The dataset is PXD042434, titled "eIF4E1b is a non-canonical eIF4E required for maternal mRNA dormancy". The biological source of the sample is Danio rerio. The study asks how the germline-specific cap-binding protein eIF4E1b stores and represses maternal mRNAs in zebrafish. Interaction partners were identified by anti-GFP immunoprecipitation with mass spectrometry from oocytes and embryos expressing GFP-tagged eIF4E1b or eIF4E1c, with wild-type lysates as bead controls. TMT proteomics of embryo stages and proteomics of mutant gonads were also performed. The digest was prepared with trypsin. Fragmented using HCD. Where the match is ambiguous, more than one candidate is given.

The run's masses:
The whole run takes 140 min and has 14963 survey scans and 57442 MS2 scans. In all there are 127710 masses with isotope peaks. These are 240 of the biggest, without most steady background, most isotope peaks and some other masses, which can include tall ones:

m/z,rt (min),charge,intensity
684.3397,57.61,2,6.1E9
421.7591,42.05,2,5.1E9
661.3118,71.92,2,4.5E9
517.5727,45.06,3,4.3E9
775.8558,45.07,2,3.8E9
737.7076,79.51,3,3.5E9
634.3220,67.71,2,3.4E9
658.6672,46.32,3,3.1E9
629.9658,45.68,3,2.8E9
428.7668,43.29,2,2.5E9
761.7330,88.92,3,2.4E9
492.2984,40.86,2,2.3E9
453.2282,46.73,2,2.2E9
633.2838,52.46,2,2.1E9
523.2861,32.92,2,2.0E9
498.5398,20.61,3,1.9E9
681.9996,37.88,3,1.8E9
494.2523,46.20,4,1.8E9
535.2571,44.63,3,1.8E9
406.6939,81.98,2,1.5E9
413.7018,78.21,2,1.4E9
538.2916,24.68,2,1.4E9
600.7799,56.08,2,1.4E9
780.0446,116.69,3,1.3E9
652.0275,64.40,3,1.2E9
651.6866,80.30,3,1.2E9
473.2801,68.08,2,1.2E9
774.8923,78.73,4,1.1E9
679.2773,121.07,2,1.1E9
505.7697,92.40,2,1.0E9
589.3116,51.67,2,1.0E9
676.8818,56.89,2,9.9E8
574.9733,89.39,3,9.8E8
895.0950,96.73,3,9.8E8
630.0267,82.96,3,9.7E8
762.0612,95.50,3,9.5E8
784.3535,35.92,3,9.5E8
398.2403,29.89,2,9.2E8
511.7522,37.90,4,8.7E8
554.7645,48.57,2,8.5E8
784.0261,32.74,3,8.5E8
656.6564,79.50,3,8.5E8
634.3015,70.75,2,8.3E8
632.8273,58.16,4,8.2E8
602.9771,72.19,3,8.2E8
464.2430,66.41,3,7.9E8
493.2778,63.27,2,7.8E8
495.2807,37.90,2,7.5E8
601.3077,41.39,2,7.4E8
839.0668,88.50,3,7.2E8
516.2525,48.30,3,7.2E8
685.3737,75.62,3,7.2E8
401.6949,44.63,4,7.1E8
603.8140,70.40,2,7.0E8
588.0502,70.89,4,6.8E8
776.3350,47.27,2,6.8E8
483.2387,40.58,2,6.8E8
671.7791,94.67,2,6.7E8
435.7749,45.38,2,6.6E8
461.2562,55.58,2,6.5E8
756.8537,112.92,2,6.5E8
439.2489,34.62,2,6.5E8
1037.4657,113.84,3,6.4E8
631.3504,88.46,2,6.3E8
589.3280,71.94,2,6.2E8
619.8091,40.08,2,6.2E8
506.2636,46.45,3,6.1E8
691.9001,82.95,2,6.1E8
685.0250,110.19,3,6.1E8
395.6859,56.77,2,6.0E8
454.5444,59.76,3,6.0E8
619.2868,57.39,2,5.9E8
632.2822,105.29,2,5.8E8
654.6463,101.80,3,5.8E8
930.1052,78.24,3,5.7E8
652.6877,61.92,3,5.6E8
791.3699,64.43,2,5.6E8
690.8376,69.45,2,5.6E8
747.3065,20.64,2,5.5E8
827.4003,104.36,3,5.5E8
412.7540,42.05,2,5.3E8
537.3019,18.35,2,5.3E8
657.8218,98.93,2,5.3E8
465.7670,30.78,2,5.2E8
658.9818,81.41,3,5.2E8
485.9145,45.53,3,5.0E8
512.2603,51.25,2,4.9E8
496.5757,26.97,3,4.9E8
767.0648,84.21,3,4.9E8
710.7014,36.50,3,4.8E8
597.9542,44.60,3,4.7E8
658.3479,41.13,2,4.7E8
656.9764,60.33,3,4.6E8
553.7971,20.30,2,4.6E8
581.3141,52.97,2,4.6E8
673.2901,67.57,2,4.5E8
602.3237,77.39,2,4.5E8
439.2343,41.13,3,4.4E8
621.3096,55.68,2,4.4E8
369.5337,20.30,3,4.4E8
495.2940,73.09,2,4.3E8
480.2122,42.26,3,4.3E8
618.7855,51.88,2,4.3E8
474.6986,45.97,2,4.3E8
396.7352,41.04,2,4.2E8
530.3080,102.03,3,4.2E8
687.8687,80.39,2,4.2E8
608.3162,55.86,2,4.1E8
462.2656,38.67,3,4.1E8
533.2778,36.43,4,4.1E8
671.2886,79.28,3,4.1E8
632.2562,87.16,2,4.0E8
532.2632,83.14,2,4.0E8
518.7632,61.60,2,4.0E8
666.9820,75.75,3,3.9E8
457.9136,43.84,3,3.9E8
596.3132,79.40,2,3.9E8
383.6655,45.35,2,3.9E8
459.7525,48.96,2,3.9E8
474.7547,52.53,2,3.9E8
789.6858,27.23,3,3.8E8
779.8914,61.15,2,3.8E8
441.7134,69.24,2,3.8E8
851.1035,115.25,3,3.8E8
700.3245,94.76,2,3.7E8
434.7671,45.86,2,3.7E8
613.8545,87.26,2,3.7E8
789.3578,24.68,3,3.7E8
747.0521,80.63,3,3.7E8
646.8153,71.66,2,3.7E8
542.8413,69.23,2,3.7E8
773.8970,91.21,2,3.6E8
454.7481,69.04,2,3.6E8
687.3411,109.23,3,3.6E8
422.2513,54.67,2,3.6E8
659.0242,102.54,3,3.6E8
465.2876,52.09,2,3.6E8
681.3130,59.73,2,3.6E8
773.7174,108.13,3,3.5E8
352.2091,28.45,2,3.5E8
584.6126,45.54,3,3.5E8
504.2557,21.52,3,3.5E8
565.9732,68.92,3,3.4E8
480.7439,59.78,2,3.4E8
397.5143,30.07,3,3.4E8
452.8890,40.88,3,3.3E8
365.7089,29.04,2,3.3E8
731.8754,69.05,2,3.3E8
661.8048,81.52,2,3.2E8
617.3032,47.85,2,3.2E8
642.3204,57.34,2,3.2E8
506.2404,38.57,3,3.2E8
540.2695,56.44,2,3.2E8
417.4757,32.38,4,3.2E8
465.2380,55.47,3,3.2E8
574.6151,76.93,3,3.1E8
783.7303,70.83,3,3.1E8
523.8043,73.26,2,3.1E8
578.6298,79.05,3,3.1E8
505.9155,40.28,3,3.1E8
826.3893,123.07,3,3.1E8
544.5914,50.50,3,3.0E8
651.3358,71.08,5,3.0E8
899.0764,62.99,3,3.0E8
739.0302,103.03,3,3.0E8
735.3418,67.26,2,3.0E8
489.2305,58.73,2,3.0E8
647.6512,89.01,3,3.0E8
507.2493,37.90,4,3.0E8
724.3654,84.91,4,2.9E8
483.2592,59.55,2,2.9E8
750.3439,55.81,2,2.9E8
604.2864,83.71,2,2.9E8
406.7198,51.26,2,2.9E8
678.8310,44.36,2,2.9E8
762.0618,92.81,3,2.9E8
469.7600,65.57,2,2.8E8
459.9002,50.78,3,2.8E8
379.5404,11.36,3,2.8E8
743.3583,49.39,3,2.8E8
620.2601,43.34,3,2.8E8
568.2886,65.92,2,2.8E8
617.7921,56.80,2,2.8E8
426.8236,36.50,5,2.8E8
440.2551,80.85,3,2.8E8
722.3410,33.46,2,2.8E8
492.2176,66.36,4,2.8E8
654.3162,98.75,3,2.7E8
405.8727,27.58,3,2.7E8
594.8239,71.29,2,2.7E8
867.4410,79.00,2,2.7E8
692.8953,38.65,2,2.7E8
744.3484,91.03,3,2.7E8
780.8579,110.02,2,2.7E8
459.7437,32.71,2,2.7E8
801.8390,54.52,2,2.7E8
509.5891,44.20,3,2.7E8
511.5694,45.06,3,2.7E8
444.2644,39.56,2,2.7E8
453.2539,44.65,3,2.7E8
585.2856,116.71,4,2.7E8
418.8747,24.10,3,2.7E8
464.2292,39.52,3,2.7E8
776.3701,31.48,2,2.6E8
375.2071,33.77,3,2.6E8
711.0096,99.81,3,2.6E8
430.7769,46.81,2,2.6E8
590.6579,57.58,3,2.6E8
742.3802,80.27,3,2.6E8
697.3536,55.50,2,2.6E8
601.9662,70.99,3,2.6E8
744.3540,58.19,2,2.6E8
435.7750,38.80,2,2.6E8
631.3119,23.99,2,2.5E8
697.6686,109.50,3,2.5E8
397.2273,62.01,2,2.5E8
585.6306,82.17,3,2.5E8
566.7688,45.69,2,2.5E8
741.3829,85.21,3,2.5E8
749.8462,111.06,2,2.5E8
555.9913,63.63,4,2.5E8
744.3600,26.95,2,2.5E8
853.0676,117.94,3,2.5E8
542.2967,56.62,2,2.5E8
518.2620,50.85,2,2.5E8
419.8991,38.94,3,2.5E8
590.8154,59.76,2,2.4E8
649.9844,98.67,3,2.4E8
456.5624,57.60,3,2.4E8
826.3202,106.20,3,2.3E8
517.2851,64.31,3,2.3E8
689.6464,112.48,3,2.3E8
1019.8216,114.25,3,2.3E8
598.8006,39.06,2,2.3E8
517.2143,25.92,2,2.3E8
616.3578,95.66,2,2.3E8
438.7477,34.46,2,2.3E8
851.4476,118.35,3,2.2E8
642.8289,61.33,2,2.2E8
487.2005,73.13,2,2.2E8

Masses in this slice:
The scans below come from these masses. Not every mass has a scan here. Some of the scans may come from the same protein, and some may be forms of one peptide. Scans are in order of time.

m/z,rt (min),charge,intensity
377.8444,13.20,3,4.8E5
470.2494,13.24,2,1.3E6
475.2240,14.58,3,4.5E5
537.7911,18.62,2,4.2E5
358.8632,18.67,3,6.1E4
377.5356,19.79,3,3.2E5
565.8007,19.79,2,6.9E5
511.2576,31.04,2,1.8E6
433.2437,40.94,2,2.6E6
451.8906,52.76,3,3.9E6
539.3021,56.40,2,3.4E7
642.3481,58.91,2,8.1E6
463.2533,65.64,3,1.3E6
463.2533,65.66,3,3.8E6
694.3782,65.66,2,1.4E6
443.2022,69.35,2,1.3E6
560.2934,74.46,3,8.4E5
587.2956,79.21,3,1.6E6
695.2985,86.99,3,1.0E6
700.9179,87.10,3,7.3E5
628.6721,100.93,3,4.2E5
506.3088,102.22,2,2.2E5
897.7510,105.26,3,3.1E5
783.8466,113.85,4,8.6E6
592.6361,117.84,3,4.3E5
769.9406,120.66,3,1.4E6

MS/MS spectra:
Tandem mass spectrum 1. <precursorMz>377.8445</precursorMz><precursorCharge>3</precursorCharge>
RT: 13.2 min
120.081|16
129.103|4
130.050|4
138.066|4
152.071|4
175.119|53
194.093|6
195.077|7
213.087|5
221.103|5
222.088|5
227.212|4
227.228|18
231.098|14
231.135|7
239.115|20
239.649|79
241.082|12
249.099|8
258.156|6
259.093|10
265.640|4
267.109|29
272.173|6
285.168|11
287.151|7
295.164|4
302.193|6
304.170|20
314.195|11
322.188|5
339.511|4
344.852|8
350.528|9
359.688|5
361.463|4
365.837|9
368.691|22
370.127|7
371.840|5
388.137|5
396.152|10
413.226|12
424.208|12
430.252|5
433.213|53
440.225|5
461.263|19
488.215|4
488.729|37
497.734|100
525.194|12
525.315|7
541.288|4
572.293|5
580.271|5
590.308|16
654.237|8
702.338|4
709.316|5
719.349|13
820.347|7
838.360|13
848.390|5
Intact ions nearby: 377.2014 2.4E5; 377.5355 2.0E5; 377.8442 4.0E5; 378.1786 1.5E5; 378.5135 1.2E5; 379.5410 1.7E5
Ion assignments: 175.119 y1 | 239.649 y3^2 | 304.170 y4^2 | 368.691 y5^2 | 433.213 y6^2 | 497.734 y7^2 | 267.109 b2 | 396.152 b3 | 525.194 b4 | 654.237 b5 | 314.195 y2-NH3 | 461.263 y3-NH3 | 231.135 y3-NH3^2 | 590.308 y4-NH3 | 295.164 y4-H2O^2 | 719.349 y5-NH3 | 359.688 y5-H2O^2 | 848.390 y6-NH3 | 424.208 y6-H2O^2 | 488.729 y7-H2O^2 | 249.099 b2-H2O | 239.115 a2 | 371.840 p-H2O^3 | 231.098 int. EE-CO | 241.082 int. EE-H2O | 259.093 int. EE | 370.127 int. EEE-H2O | 388.137 int. EEE | 120.081 imm F
Rank 1: HEEEEFRR (confidence 0.99)

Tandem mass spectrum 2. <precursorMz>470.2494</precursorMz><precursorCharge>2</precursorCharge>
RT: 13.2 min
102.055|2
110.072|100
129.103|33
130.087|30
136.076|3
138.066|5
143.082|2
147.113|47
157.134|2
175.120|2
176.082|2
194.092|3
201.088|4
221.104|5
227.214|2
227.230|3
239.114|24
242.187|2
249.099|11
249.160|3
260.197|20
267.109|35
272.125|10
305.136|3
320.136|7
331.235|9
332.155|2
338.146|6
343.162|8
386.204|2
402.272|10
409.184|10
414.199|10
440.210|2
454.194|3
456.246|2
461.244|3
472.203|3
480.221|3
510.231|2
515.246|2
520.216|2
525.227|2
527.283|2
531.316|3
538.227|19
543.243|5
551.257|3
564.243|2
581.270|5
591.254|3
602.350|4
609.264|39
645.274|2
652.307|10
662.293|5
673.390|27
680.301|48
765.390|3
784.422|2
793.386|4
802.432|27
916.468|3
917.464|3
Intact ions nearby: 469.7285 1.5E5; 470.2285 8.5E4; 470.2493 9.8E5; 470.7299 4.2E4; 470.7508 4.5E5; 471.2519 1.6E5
Ion assignments: 147.113 y1 | 260.197 y2 | 331.235 y3 | 402.272 y4 | 531.316 y5 | 602.350 y6 | 673.390 y7 | 802.432 y8 | 267.109 b2 | 338.146 b3 | 409.184 b4 | 538.227 b5 | 609.264 b6 | 305.136 b6^2 | 680.301 b7 | 793.386 b8 | 129.103 y1-H2O | 130.087 y1-NH3 | 242.187 y2-H2O | 784.422 y8-H2O | 249.099 b2-H2O | 320.136 b3-H2O | 520.216 b5-H2O | 591.254 b6-H2O | 662.293 b7-H2O | 239.114 a2 | 510.231 a5 | 581.270 a6 | 652.307 a7 | 765.390 a8 | 461.244 p-H2O^2 | 143.082 int. AA | 201.088 int. EA | 272.125 int. EAA | 343.162 int. AAEA | 102.055 imm E | 110.072 imm H
Rank 1: HEAAEAALK (confidence 0.99)

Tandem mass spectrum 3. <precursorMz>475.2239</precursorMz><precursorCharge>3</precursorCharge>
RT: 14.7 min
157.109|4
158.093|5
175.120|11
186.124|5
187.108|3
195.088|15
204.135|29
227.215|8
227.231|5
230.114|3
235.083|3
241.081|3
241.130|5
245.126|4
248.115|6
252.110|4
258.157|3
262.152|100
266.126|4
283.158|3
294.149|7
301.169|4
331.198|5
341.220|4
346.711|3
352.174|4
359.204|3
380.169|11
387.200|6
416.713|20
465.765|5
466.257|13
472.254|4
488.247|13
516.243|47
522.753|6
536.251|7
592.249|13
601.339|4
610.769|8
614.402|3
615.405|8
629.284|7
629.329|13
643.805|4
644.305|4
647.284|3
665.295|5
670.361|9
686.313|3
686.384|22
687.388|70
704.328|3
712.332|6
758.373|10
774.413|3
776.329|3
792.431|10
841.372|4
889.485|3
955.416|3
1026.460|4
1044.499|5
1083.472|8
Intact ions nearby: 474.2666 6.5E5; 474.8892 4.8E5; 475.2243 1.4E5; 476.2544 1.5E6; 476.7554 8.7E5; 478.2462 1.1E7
Ion assignments: 204.135 y2 | 416.713 y7^2 | 1044.499 y9 | 522.753 y9^2 | 643.805 y12^2 | 195.088 b2 | 266.126 b3 | 380.169 b4 | 592.249 b6 | 610.769 b11^2 | 186.124 y2-H2O | 187.108 y2-NH3 | 248.115 b3-H2O | 352.174 a4 | 712.332 p^2 | 644.305 y12^2 13C
Rank 1: HGANPDLRDEDGK (confidence 0.99)

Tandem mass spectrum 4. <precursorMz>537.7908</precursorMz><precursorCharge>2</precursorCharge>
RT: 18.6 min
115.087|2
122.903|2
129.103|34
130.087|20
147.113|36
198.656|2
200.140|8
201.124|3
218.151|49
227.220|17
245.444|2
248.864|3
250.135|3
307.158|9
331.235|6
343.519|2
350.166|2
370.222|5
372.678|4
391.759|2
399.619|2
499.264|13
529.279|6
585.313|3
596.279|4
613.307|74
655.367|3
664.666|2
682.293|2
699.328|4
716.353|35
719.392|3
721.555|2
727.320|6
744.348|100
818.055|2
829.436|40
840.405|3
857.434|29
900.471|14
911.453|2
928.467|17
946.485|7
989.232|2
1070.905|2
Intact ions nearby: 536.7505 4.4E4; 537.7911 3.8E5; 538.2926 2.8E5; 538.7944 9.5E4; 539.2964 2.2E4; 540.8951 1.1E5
Ion assignments: 147.113 y1 | 218.151 y2 | 331.235 y3 | 370.222 b4 | 499.264 b5 | 250.135 b5^2 | 613.307 b6 | 307.158 b6^2 | 744.348 b7 | 372.678 b7^2 | 857.434 b8 | 928.467 b9 | 129.103 y1-H2O | 130.087 y1-NH3 | 200.140 y2-H2O | 201.124 y2-NH3 | 900.471 y9-H2O | 596.279 b6-NH3 | 727.320 b7-NH3 | 840.405 b8-NH3 | 585.313 a6 | 716.353 a7 | 829.436 a8 | 529.279 p-NH3^2
Rank 1: RAAAENMIAK (confidence 0.99)

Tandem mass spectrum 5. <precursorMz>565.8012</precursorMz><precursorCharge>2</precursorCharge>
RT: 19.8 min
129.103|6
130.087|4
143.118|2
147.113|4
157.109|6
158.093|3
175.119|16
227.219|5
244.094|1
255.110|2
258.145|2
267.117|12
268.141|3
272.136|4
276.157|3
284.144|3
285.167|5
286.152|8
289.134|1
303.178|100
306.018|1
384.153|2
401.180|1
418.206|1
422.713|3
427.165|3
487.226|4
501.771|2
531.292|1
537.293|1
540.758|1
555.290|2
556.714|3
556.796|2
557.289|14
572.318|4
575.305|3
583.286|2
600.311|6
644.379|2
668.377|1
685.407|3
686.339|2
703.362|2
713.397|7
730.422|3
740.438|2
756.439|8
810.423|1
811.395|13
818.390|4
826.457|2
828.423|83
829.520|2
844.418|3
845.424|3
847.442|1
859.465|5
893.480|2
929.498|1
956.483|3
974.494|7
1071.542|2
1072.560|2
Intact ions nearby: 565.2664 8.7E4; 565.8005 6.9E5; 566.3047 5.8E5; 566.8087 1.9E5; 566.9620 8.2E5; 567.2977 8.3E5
Ion assignments: 175.119 y1 | 303.178 y2 | 418.206 y3 | 531.292 y4 | 644.379 y5 | 859.465 y7 | 974.494 y8 | 272.136 b2 | 487.226 b4 | 600.311 b5 | 713.397 b6 | 828.423 b7 | 956.483 b8 | 157.109 y1-H2O | 158.093 y1-NH3 | 285.167 y2-H2O | 286.152 y2-NH3 | 401.180 y3-NH3 | 255.110 b2-NH3 | 583.286 b5-NH3 | 811.395 b7-NH3 | 572.318 a5 | 556.796 p-H2O^2 | 557.289 p-NH3^2 | 244.094 int. DQ
Rank 1: RDSQIIDQR (confidence 0.99)

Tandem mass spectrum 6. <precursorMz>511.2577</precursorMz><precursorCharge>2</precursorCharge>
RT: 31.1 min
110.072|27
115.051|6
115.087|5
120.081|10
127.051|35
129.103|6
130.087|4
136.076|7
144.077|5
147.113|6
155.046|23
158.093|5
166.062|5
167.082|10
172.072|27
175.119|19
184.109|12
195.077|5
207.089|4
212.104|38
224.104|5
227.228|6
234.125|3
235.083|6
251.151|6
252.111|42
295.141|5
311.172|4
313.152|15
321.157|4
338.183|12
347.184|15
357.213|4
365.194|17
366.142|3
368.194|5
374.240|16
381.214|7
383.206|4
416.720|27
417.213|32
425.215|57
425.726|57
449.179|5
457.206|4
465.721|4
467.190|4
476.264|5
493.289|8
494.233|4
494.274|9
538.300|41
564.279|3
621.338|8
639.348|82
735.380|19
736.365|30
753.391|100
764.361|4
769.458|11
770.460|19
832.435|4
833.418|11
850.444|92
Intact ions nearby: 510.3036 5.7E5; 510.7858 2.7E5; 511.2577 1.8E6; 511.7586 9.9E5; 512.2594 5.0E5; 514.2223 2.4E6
Ion assignments: 175.119 y1 | 338.183 y2 | 425.215 y3 | 538.300 y4 | 639.348 y5 | 753.391 y6 | 850.444 y7 | 425.726 y7^2 | 172.072 b2 | 158.093 y1-NH3 | 321.157 y2-NH3 | 621.338 y5-H2O | 311.172 y5-H2O^2 | 735.380 y6-H2O | 736.365 y6-NH3 | 368.194 y6-H2O^2 | 832.435 y7-H2O | 833.418 y7-NH3 | 416.720 y7-H2O^2 | 417.213 y7-NH3^2 | 155.046 b2-NH3 | 366.142 b4-NH3 | 467.190 b5-NH3 | 144.077 a2 | 184.109 int. NP-CO | 212.104 int. NP | 295.141 int. PNT-H2O | 313.152 int. PNT | 136.076 imm Y
Rank 1: GNPNTLSYR (confidence 0.99)

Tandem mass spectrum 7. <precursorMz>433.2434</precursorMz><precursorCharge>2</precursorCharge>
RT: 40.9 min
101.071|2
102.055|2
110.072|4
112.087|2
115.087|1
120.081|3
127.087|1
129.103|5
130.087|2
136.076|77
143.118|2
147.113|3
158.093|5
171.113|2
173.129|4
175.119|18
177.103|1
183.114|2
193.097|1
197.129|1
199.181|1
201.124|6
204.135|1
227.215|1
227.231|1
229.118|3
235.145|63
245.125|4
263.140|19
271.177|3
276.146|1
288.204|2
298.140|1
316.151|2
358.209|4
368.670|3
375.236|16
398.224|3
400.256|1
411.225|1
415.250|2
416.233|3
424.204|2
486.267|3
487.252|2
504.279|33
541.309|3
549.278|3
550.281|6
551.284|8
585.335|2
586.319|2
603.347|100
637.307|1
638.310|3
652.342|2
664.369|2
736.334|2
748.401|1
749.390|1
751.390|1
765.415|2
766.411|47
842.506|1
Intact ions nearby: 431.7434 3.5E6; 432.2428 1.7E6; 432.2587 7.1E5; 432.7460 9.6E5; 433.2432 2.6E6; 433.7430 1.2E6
Ion assignments: 175.119 y1 | 288.204 y2 | 375.236 y3 | 504.279 y4 | 603.347 y5 | 766.411 y6 | 263.140 b2 | 158.093 y1-NH3 | 271.177 y2-NH3 | 358.209 y3-NH3 | 486.267 y4-H2O | 487.252 y4-NH3 | 585.335 y5-H2O | 586.319 y5-NH3 | 748.401 y6-H2O | 749.390 y6-NH3 | 235.145 a2 | 173.129 int. SL-CO | 183.114 int. SL-H2O | 201.124 int. SL | 229.118 int. VE | 298.140 int. VES-H2O | 316.151 int. VES | 102.055 imm E | 112.087 imm R-NH3 | 136.076 imm Y
Rank 1: VYVESLR (confidence 0.99)

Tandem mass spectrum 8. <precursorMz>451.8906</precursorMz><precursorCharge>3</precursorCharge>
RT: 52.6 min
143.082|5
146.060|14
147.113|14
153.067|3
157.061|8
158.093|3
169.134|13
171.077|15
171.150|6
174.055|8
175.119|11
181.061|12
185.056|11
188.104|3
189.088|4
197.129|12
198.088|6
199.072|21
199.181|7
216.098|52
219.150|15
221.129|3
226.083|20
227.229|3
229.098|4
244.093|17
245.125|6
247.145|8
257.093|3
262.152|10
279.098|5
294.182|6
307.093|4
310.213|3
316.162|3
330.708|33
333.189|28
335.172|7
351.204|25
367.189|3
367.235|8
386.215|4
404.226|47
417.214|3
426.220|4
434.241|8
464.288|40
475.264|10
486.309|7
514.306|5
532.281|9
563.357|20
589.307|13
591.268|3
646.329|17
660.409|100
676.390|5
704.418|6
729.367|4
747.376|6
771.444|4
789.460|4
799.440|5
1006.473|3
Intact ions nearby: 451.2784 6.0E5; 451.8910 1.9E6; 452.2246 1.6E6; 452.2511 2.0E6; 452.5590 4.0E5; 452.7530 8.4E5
Ion assignments: 175.119 y1 | 262.152 y2 | 333.189 y3 | 404.226 y4 | 475.264 y5 | 532.281 y6 | 589.307 y7 | 646.329 y8 | 1006.473 y11 | 247.145 b2 | 158.093 y1-NH3 | 245.125 y2-NH3 | 316.162 y3-NH3 | 386.215 y4-H2O | 417.214 b4-H2O | 219.150 a2
Rank 1: VFTSWSGGGAAASR (confidence 0.75)

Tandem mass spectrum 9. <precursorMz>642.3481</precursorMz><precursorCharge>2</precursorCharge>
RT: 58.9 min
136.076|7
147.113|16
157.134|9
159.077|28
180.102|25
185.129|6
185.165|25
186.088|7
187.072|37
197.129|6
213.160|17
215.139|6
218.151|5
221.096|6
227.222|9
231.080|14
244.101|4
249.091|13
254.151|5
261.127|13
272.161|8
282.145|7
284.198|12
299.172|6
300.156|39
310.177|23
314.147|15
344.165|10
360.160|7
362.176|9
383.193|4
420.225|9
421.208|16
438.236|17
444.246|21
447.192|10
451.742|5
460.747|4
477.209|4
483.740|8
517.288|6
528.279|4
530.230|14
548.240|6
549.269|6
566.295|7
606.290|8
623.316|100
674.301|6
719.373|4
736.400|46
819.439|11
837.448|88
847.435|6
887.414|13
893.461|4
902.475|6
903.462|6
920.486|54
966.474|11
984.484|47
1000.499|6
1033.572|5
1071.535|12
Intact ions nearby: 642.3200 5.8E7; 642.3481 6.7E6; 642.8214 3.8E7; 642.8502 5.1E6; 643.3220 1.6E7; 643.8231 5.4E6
Ion assignments: 147.113 y1 | 218.151 y2 | 444.246 y4 | 674.301 y6 | 887.414 y8 | 1000.499 y9 | 1071.535 y10 | 213.160 b2 | 284.198 b3 | 185.165 a2
Rank 1: VIAINVDDPEAK (confidence 0.99)
Likely interfering peptide: DAIM[+15.9949]TIGQQYK/2 at m/z 642.32, with 187.072 b2 | 300.156 b3 | 310.177 y2 | 438.236 y3 | 447.192 b4 | 548.240 b5 | 566.295 y4 | 623.316 y5 | 736.400 y6 | 837.448 y7 | 984.484 y8

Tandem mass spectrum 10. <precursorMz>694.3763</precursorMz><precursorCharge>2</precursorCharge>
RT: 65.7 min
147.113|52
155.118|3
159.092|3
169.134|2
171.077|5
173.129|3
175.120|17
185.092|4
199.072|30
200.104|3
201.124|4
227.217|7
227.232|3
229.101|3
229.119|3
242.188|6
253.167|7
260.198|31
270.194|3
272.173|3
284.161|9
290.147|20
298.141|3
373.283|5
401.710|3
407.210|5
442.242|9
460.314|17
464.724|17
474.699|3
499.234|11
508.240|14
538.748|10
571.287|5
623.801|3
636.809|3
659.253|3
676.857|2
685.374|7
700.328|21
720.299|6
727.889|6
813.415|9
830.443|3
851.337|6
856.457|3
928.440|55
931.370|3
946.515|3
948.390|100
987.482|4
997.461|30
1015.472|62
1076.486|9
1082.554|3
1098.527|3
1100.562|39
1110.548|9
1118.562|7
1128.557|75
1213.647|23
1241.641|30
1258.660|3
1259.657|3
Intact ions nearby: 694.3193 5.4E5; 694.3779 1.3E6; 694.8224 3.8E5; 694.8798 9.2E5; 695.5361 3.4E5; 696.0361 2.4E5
Ion assignments: 147.113 y1 | 260.198 y2 | 373.283 y3 | 460.314 y4 | 946.515 y8 | 1118.562 y10 | 270.194 b2 | 442.242 b4 | 571.287 b5 | 700.328 b6 | 813.415 b7 | 407.210 b7^2 | 928.440 b8 | 464.724 b8^2 | 1015.472 b9 | 508.240 b9^2 | 1128.557 b10 | 1241.641 b11 | 242.188 y2-H2O | 253.167 b2-NH3 | 997.461 b9-H2O | 499.234 b9-H2O^2 | 1110.548 b10-H2O | 987.482 a9 | 1100.562 a10 | 1213.647 a11 | 685.374 p-H2O^2 | 173.129 int. SL-CO | 201.124 int. SL | 229.119 int. LD
Rank 1: IRGDEELDSLIK (confidence 0.99)

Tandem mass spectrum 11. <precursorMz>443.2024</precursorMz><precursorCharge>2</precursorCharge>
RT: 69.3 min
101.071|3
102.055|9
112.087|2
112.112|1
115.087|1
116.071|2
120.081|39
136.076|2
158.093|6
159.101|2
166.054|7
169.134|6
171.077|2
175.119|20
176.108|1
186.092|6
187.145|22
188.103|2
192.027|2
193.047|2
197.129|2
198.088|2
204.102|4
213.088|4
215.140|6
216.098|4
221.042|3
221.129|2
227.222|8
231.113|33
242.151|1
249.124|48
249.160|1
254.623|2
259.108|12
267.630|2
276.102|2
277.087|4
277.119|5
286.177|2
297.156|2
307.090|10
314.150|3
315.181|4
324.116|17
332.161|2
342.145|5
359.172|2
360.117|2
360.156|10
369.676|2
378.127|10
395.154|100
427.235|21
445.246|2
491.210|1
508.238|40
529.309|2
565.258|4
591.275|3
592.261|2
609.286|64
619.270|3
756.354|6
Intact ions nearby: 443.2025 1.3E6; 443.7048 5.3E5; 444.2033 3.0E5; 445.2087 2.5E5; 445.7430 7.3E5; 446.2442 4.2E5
Ion assignments: 175.119 y1 | 324.116 y2 | 395.154 y3 | 508.238 y4 | 254.623 y4^2 | 609.286 y5 | 756.354 y6 | 277.119 b2 | 158.093 y1-NH3 | 307.090 y2-NH3 | 378.127 y3-NH3 | 491.210 y4-NH3 | 591.275 y5-H2O | 592.261 y5-NH3 | 369.676 y6-H2O^2 | 259.108 b2-H2O | 360.156 b3-H2O | 102.055 a1 | 249.124 a2 | 187.145 int. TI-CO | 193.047 int. AC[+45.9877]-CO | 197.129 int. TI-H2O | 215.140 int. TI | 221.042 int. AC[+45.9877] | 286.177 int. TIA | 112.087 imm R-NH3 | 120.081 imm F
Rank 1: EFTIAC[+45.9877]R (confidence 0.90)

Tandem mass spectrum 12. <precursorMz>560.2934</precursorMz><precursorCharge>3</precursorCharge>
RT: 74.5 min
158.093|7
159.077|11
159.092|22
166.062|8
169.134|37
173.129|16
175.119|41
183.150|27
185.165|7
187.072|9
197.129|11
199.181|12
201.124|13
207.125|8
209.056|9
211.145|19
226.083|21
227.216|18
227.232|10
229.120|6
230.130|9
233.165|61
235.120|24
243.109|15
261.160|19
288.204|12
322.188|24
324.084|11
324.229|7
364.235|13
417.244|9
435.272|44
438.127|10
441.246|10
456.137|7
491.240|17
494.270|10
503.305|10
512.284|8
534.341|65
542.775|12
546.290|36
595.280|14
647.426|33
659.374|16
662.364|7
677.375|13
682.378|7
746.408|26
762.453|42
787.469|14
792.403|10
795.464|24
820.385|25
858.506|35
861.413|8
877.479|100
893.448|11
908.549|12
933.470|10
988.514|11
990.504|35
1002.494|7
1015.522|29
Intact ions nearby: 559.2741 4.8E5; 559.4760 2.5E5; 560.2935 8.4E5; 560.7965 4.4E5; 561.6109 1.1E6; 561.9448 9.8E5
Ion assignments: 175.119 y1 | 288.204 y2 | 417.244 y3 | 546.290 y4 | 659.374 y5 | 746.408 y6 | 364.235 b3 | 820.385 b7 | 933.470 b8 | 158.093 y1-NH3 | 1002.494 b9-H2O | 199.181 a2
Rank 1: LIHPDEDISLEELR (confidence 0.99)

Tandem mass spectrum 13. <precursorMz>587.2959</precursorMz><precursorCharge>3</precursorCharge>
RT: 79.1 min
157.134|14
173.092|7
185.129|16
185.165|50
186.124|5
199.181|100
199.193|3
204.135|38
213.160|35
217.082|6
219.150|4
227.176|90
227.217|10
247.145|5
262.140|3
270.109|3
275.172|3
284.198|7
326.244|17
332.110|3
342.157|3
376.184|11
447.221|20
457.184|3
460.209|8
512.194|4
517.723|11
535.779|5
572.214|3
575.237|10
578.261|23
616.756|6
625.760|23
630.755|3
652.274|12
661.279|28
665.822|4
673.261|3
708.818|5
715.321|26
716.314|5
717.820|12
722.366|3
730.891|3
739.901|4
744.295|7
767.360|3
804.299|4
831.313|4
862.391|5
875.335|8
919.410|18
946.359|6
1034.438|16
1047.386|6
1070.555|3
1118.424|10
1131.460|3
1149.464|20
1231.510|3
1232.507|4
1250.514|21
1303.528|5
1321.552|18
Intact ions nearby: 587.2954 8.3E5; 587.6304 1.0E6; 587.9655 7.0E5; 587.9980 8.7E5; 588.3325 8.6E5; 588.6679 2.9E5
Ion assignments: 204.135 y2 | 376.184 y4 | 447.221 y5 | 578.261 y6 | 715.321 y7 | 862.391 y8 | 919.410 y9 | 460.209 y9^2 | 1034.438 y10 | 517.723 y10^2 | 1149.464 y11 | 575.237 y11^2 | 1250.514 y12 | 625.760 y12^2 | 1321.552 y13 | 661.279 y13^2 | 717.820 y14^2 | 767.360 y15^2 | 227.176 b2 | 326.244 b3 | 186.124 y2-H2O | 1131.460 y11-H2O | 1232.507 y12-H2O | 616.756 y12-H2O^2 | 652.274 y13-H2O^2 | 708.818 y14-H2O^2 | 199.181 a2 | 157.134 int. LA-CO | 173.092 int. AT | 185.129 int. LA | 185.165 int. LV-CO | 213.160 int. LV | 217.082 int. TD | 284.198 int. VLA | 332.110 int. TDD | 342.157 int. GFH | 457.184 int. DGFH
Rank 1: LLVLATDDGFHMAGDGK (confidence 0.99)

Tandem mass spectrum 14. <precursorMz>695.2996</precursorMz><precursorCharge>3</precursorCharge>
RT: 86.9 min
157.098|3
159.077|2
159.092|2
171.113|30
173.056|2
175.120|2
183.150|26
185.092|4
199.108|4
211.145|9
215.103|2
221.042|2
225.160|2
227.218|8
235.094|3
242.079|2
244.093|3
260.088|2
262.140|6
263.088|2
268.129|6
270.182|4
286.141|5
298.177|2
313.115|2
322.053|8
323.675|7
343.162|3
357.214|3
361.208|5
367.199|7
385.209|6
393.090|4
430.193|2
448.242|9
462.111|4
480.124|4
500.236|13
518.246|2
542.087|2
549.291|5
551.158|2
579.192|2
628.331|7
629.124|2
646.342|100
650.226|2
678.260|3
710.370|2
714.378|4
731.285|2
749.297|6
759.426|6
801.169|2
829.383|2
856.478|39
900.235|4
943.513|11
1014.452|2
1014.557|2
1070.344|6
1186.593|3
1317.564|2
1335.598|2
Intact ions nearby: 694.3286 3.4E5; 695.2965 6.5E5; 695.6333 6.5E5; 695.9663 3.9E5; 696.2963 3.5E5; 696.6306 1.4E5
Ion assignments: 262.140 y2 | 361.208 y3 | 448.242 y4 | 549.291 y5 | 646.342 y6 | 323.675 y6^2 | 759.426 y7 | 856.478 y8 | 943.513 y9 | 1014.557 y10 | 1186.593 y12 | 1335.598 y13 | 171.113 b2 | 270.182 b3 | 385.209 b4 | 678.260 b7 | 749.297 b8 | 1070.344 b11 | 628.331 y6-H2O | 367.199 b4-H2O | 731.285 b8-H2O | 357.214 a4 | 157.098 int. SP-CO | 159.077 int. AS | 173.056 int. DG | 183.150 int. PI-CO | 185.092 int. SP | 199.108 int. PT | 211.145 int. PI | 215.103 int. VD | 221.042 int. C[+45.9877]A | 242.079 int. DGS-H2O | 244.093 int. GDA | 260.088 int. DGS | 268.129 int. PTS-H2O | 286.141 int. PTS | 298.177 int. SPI | 322.053 int. C[+45.9877]GD | 393.090 int. AC[+45.9877]GD | 500.236 int. PTSVD
Rank 1: AVVDGSC[+45.9877]AC[+45.9877]GDASPIPTSVDK (confidence 0.90)

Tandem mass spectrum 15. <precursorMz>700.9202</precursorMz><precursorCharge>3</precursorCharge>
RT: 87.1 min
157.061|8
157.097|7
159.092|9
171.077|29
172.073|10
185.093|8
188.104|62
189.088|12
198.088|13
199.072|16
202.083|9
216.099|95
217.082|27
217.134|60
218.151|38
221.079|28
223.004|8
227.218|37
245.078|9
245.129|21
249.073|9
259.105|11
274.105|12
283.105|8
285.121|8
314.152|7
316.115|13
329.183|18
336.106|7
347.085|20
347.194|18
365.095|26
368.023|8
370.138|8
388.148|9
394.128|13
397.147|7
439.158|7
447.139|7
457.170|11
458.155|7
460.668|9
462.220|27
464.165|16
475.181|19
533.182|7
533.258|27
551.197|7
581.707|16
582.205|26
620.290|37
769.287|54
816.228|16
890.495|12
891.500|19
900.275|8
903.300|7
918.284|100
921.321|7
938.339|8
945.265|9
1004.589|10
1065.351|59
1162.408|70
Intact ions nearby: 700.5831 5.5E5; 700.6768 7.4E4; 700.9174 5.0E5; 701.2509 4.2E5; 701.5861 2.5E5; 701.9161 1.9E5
Ion assignments: 218.151 y2 | 347.194 y3 | 462.220 y4 | 533.258 y5 | 620.290 y6 | 769.287 y7 | 918.284 y8 | 1065.351 y9 | 533.182 y9^2 | 1162.408 y10 | 581.707 y10^2 | 216.099 b2 | 365.095 b3 | 464.165 b4 | 551.197 b5 | 938.339 b9 | 329.183 y3-H2O | 900.275 y8-H2O | 198.088 b2-H2O | 199.072 b2-NH3 | 347.085 b3-H2O | 447.139 b4-NH3 | 188.104 a2 | 157.097 int. SP-CO | 172.073 int. GN | 185.093 int. SP | 189.088 int. SE-CO | 202.083 int. NS | 217.082 int. SE | 217.134 int. PF-CO | 221.079 int. C[+45.9877]V-CO | 245.078 int. DE | 245.129 int. PF | 249.073 int. C[+45.9877]V | 259.105 int. GNS | 274.105 int. SEG | 316.115 int. ADE | 336.106 int. C[+45.9877]VS | 388.148 int. SEGN | 394.128 int. PFC[+45.9877] | 582.205 y10^2 13C
Rank 1: NTC[+45.9877]VSEGNSPFC[+45.9877]C[+45.9877]SADEAK selected as M+1 (confidence 0.90)

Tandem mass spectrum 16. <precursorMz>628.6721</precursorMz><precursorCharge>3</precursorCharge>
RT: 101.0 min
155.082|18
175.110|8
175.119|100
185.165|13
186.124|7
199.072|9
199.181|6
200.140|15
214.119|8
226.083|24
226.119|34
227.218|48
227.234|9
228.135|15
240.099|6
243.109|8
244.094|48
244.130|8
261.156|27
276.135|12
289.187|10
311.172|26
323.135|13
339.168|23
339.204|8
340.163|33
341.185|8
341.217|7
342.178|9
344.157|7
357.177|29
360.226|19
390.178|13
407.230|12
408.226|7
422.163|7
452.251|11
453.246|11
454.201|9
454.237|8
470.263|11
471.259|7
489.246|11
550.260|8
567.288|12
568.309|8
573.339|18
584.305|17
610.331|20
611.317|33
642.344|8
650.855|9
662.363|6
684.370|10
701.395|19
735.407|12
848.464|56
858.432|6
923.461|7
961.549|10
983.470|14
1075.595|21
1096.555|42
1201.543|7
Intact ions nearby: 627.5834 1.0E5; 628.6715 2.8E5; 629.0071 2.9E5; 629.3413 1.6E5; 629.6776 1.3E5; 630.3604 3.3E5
Ion assignments: 261.156 y2 | 360.226 y3 | 573.339 y5 | 701.395 y6 | 848.464 y7 | 961.549 y8 | 1075.595 y9 | 650.855 y11^2 | 244.094 b2 | 357.177 b3 | 470.263 b4 | 584.305 b5 | 923.461 b8 | 244.130 y2-NH3 | 684.370 y6-NH3 | 642.344 y11-NH3^2 | 226.083 b2-H2O | 339.168 b3-H2O | 452.251 b4-H2O | 340.163 int. NPQ | 341.217 int. NII | 342.178 int. QNV | 390.178 int. FQN | 453.246 int. INPQ | 489.246 int. FQNV
Rank 1: ENIINPQNIFQNVVNK (confidence 0.99)

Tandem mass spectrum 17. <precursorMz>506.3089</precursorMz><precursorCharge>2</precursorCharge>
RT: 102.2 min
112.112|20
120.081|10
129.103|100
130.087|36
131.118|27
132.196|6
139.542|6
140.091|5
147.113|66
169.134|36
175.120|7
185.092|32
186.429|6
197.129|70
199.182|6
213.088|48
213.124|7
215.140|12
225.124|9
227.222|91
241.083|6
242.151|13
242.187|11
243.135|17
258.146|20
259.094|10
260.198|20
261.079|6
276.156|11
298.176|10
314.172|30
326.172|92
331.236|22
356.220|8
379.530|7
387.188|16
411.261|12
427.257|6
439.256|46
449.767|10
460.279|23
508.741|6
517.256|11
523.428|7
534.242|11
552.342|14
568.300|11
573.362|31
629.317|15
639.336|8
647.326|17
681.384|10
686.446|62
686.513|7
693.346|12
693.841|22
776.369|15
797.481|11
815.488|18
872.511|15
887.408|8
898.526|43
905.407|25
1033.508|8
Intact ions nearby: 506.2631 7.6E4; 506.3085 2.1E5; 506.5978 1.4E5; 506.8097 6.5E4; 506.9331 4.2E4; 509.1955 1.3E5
Ion assignments: 147.113 y1 | 260.198 y2 | 331.236 y3 | 460.279 y4 | 573.362 y5 | 243.135 b2 | 439.256 b4 | 552.342 b5 | 681.384 b6 | 129.103 y1-H2O | 130.087 y1-NH3 | 242.187 y2-H2O | 225.124 b2-H2O | 215.140 a2 | 411.261 a4 | 314.172 int. LEA | 427.257 int. LEAI
Rank 1: EIPVLEAIK (confidence 0.98)
Likely interfering peptide: LQELKEELEEEK/3 at m/z 506.26, with 242.151 b2 | 276.156 y2 | 534.242 y4 | 647.326 y5 | 776.369 y6 | 905.407 y7 | 1033.508 y8

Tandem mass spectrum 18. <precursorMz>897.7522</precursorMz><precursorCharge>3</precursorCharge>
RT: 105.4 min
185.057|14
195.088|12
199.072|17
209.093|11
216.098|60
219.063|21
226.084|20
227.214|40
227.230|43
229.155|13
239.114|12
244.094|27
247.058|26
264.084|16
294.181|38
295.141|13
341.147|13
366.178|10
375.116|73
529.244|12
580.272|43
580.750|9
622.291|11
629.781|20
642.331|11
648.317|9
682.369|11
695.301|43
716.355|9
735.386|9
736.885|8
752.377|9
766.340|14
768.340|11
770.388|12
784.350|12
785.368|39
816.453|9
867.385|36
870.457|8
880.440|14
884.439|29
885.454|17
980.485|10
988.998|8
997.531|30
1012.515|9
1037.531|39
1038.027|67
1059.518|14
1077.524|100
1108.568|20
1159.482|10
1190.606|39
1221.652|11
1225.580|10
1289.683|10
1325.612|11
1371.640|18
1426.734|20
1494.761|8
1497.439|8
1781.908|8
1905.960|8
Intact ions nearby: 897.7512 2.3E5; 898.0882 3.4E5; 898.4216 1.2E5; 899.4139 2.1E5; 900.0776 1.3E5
Ion assignments: 294.181 y2 | 580.272 y5 | 695.301 y6 | 766.340 y7 | 867.385 y8 | 1077.524 y10 | 1190.606 y11 | 1289.683 y12 | 1426.734 y13 | 1905.960 y17 | 988.998 y18^2 | 1037.531 y19^2 | 244.094 b2 | 341.147 b3 | 1059.518 y10-H2O | 226.084 b2-H2O | 216.098 a2 | 219.063 int. PC[+45.9877]-CO | 247.058 int. PC[+45.9877] | 375.116 int. PC[+45.9877]Q | 648.317 int. PAFGFQ | 1038.027 y19^2 13C
Rank 1: NEPC[+45.9877]QPAFGFQHVLPLTAN[+0.9840]GNDFK (confidence 0.90)

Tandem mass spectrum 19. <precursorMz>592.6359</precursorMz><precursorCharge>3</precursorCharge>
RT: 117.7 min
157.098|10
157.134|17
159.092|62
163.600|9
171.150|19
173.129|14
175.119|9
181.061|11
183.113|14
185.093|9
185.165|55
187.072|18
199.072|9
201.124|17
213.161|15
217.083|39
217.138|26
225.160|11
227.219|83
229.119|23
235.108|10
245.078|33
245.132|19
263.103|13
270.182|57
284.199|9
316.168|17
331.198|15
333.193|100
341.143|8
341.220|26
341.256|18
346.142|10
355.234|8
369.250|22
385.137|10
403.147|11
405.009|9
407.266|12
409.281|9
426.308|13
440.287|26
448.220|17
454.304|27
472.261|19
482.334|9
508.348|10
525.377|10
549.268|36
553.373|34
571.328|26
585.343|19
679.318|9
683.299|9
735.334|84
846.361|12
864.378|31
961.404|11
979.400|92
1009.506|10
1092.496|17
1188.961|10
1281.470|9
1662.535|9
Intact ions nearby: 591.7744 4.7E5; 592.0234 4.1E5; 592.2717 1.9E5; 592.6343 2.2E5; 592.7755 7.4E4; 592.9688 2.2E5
Ion assignments: 333.193 y2 | 448.220 y3 | 549.268 y4 | 735.334 y6 | 864.378 y7 | 979.400 y8 | 1092.496 y9 | 213.161 b2 | 270.182 b3 | 369.250 b4 | 482.334 b5 | 553.373 b6 | 316.168 y2-NH3 | 846.361 y7-H2O | 185.165 a2 | 341.256 a4 | 525.377 a6 | 157.098 int. GV | 187.072 int. EG | 199.072 int. TD-H2O | 201.124 int. ID-CO | 217.083 int. TD | 217.138 int. MI-CO | 229.119 int. ID | 245.078 int. DE | 245.132 int. MI | 284.199 int. VLA | 341.220 int. GVLA | 403.147 int. GETD | 159.092 imm W
Rank 1: VLGVLAMIDEGETDWK (confidence 0.99)

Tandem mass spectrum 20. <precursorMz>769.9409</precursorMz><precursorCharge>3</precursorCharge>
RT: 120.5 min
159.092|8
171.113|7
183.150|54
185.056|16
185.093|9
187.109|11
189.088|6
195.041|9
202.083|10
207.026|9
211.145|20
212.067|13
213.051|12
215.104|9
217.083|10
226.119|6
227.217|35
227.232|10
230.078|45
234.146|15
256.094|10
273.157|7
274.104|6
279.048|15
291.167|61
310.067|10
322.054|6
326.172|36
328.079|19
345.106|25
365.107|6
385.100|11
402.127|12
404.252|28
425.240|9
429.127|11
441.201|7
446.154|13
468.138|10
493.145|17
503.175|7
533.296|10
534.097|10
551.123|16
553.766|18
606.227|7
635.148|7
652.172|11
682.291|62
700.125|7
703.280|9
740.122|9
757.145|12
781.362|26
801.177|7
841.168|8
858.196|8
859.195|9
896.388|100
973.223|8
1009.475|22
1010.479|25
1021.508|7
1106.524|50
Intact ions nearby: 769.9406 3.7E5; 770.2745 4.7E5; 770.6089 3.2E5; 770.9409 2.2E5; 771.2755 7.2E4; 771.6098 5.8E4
Ion assignments: 234.146 y2 | 291.167 y3 | 404.252 y4 | 533.296 y5 | 682.291 y6 | 781.362 y7 | 896.388 y8 | 1009.475 y9 | 1106.524 y10 | 553.766 y10^2 | 230.078 b2 | 345.106 b3 | 446.154 b4 | 503.175 b5 | 652.172 b6 | 801.177 b7 | 858.196 b8 | 973.223 b9 | 273.157 y3-H2O | 212.067 b2-H2O | 213.051 b2-NH3 | 328.079 b3-NH3 | 429.127 b4-NH3 | 635.148 b6-NH3 | 841.168 b8-NH3 | 202.083 a2 | 171.113 int. IG | 183.150 int. PI-CO | 187.109 int. DV-CO | 189.088 int. DT-CO | 207.026 int. GC[+45.9877] | 211.145 int. PI | 215.104 int. DV | 217.083 int. DT | 256.094 int. DTG-H2O | 274.104 int. DTG | 279.048 int. C[+45.9877]E | 322.054 int. C[+45.9877]GD | 326.172 int. DPI | 402.127 int. GDND | 425.240 int. PIDV | 441.201 int. DPID | 493.145 int. DVC[+45.9877]E | 703.280 int. PIDVC[+45.9877]E | 859.195 b8 13C | 1010.479 y9 13C
Rank 1: DNDTGC[+45.9877]C[+45.9877]GDNDPIDVC[+45.9877]EIGSK (confidence 0.90)

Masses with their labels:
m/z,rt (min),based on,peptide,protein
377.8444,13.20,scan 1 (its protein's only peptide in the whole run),HEEEEFRR,mrps34 (rests on one peptide)
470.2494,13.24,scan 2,HEAAEAALK,prkra
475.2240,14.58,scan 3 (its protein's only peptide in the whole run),HGANPDLRDEDGK,hectd1 (rests on one peptide)
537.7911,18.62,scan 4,RAAAENMIAK,prkra
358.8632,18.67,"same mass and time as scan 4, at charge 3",RAAAENMIAK,prkra
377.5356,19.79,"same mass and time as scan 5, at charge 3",RDSQIIDQR,prkra
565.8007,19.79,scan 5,RDSQIIDQR,prkra
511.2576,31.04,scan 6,GNPNTLSYR,ppa1b
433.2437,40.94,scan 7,VYVESLR,prkra
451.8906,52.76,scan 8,VFTSWSGGGAAASR (uncertain),-
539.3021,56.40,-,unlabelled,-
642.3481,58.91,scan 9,VIAINVDDPEAK,ppa1b
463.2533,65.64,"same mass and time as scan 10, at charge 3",IRGDEELDSLIK,h2az2a
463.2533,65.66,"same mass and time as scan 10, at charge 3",IRGDEELDSLIK,h2az2a
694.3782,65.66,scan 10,IRGDEELDSLIK,h2az2a
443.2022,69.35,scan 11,EFTIAC[+45.9877]R,prkra
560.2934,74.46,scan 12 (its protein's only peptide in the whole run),LIHPDEDISLEELR,znf207a (rests on one peptide)
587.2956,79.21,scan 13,LLVLATDDGFHMAGDGK,itgb2
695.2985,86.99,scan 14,AVVDGSC[+45.9877]AC[+45.9877]GDASPIPTSVDK,ppa1b
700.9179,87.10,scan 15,NTC[+45.9877]VSEGNSPFC[+45.9877]C[+45.9877]SADEAK selected as M+1,ppa1b
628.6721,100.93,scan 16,ENIINPQNIFQNVVNK,itgb2
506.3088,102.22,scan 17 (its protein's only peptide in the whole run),EIPVLEAIK,Fibronectin type-III domain-containing protein (A0AB32TFN5) (rests on one peptide)
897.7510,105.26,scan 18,NEPC[+45.9877]QPAFGFQHVLPLTAN[+0.9840]GNDFK,itgb2
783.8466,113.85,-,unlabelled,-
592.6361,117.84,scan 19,VLGVLAMIDEGETDWK,ppa1b
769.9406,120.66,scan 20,DNDTGC[+45.9877]C[+45.9877]GDNDPIDVC[+45.9877]EIGSK,ppa1b

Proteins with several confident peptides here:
- Scans 2, 4, 5, 7 and 11: 5 peptides of Interferon-inducible double-stranded RNA-dependent protein kinase activator A homolog (prkra, B0V3F8). These scans cover residues 65-73, 77-85, 131-137, 155-164 and 182-188 of its 282 residues.
- Scans 6, 9, 14, 15, 19 and 20: 6 peptides of inorganic diphosphatase (ppa1b, Q568N9). These scans cover residues 9-17, 109-129, 141-168 and 245-284 of its 291 residues.
- Scans 13, 16 and 18: 3 peptides of Integrin beta (itgb2, E7FCN5). These scans cover residues 76-91, 199-222 and 262-278 of its 768 residues.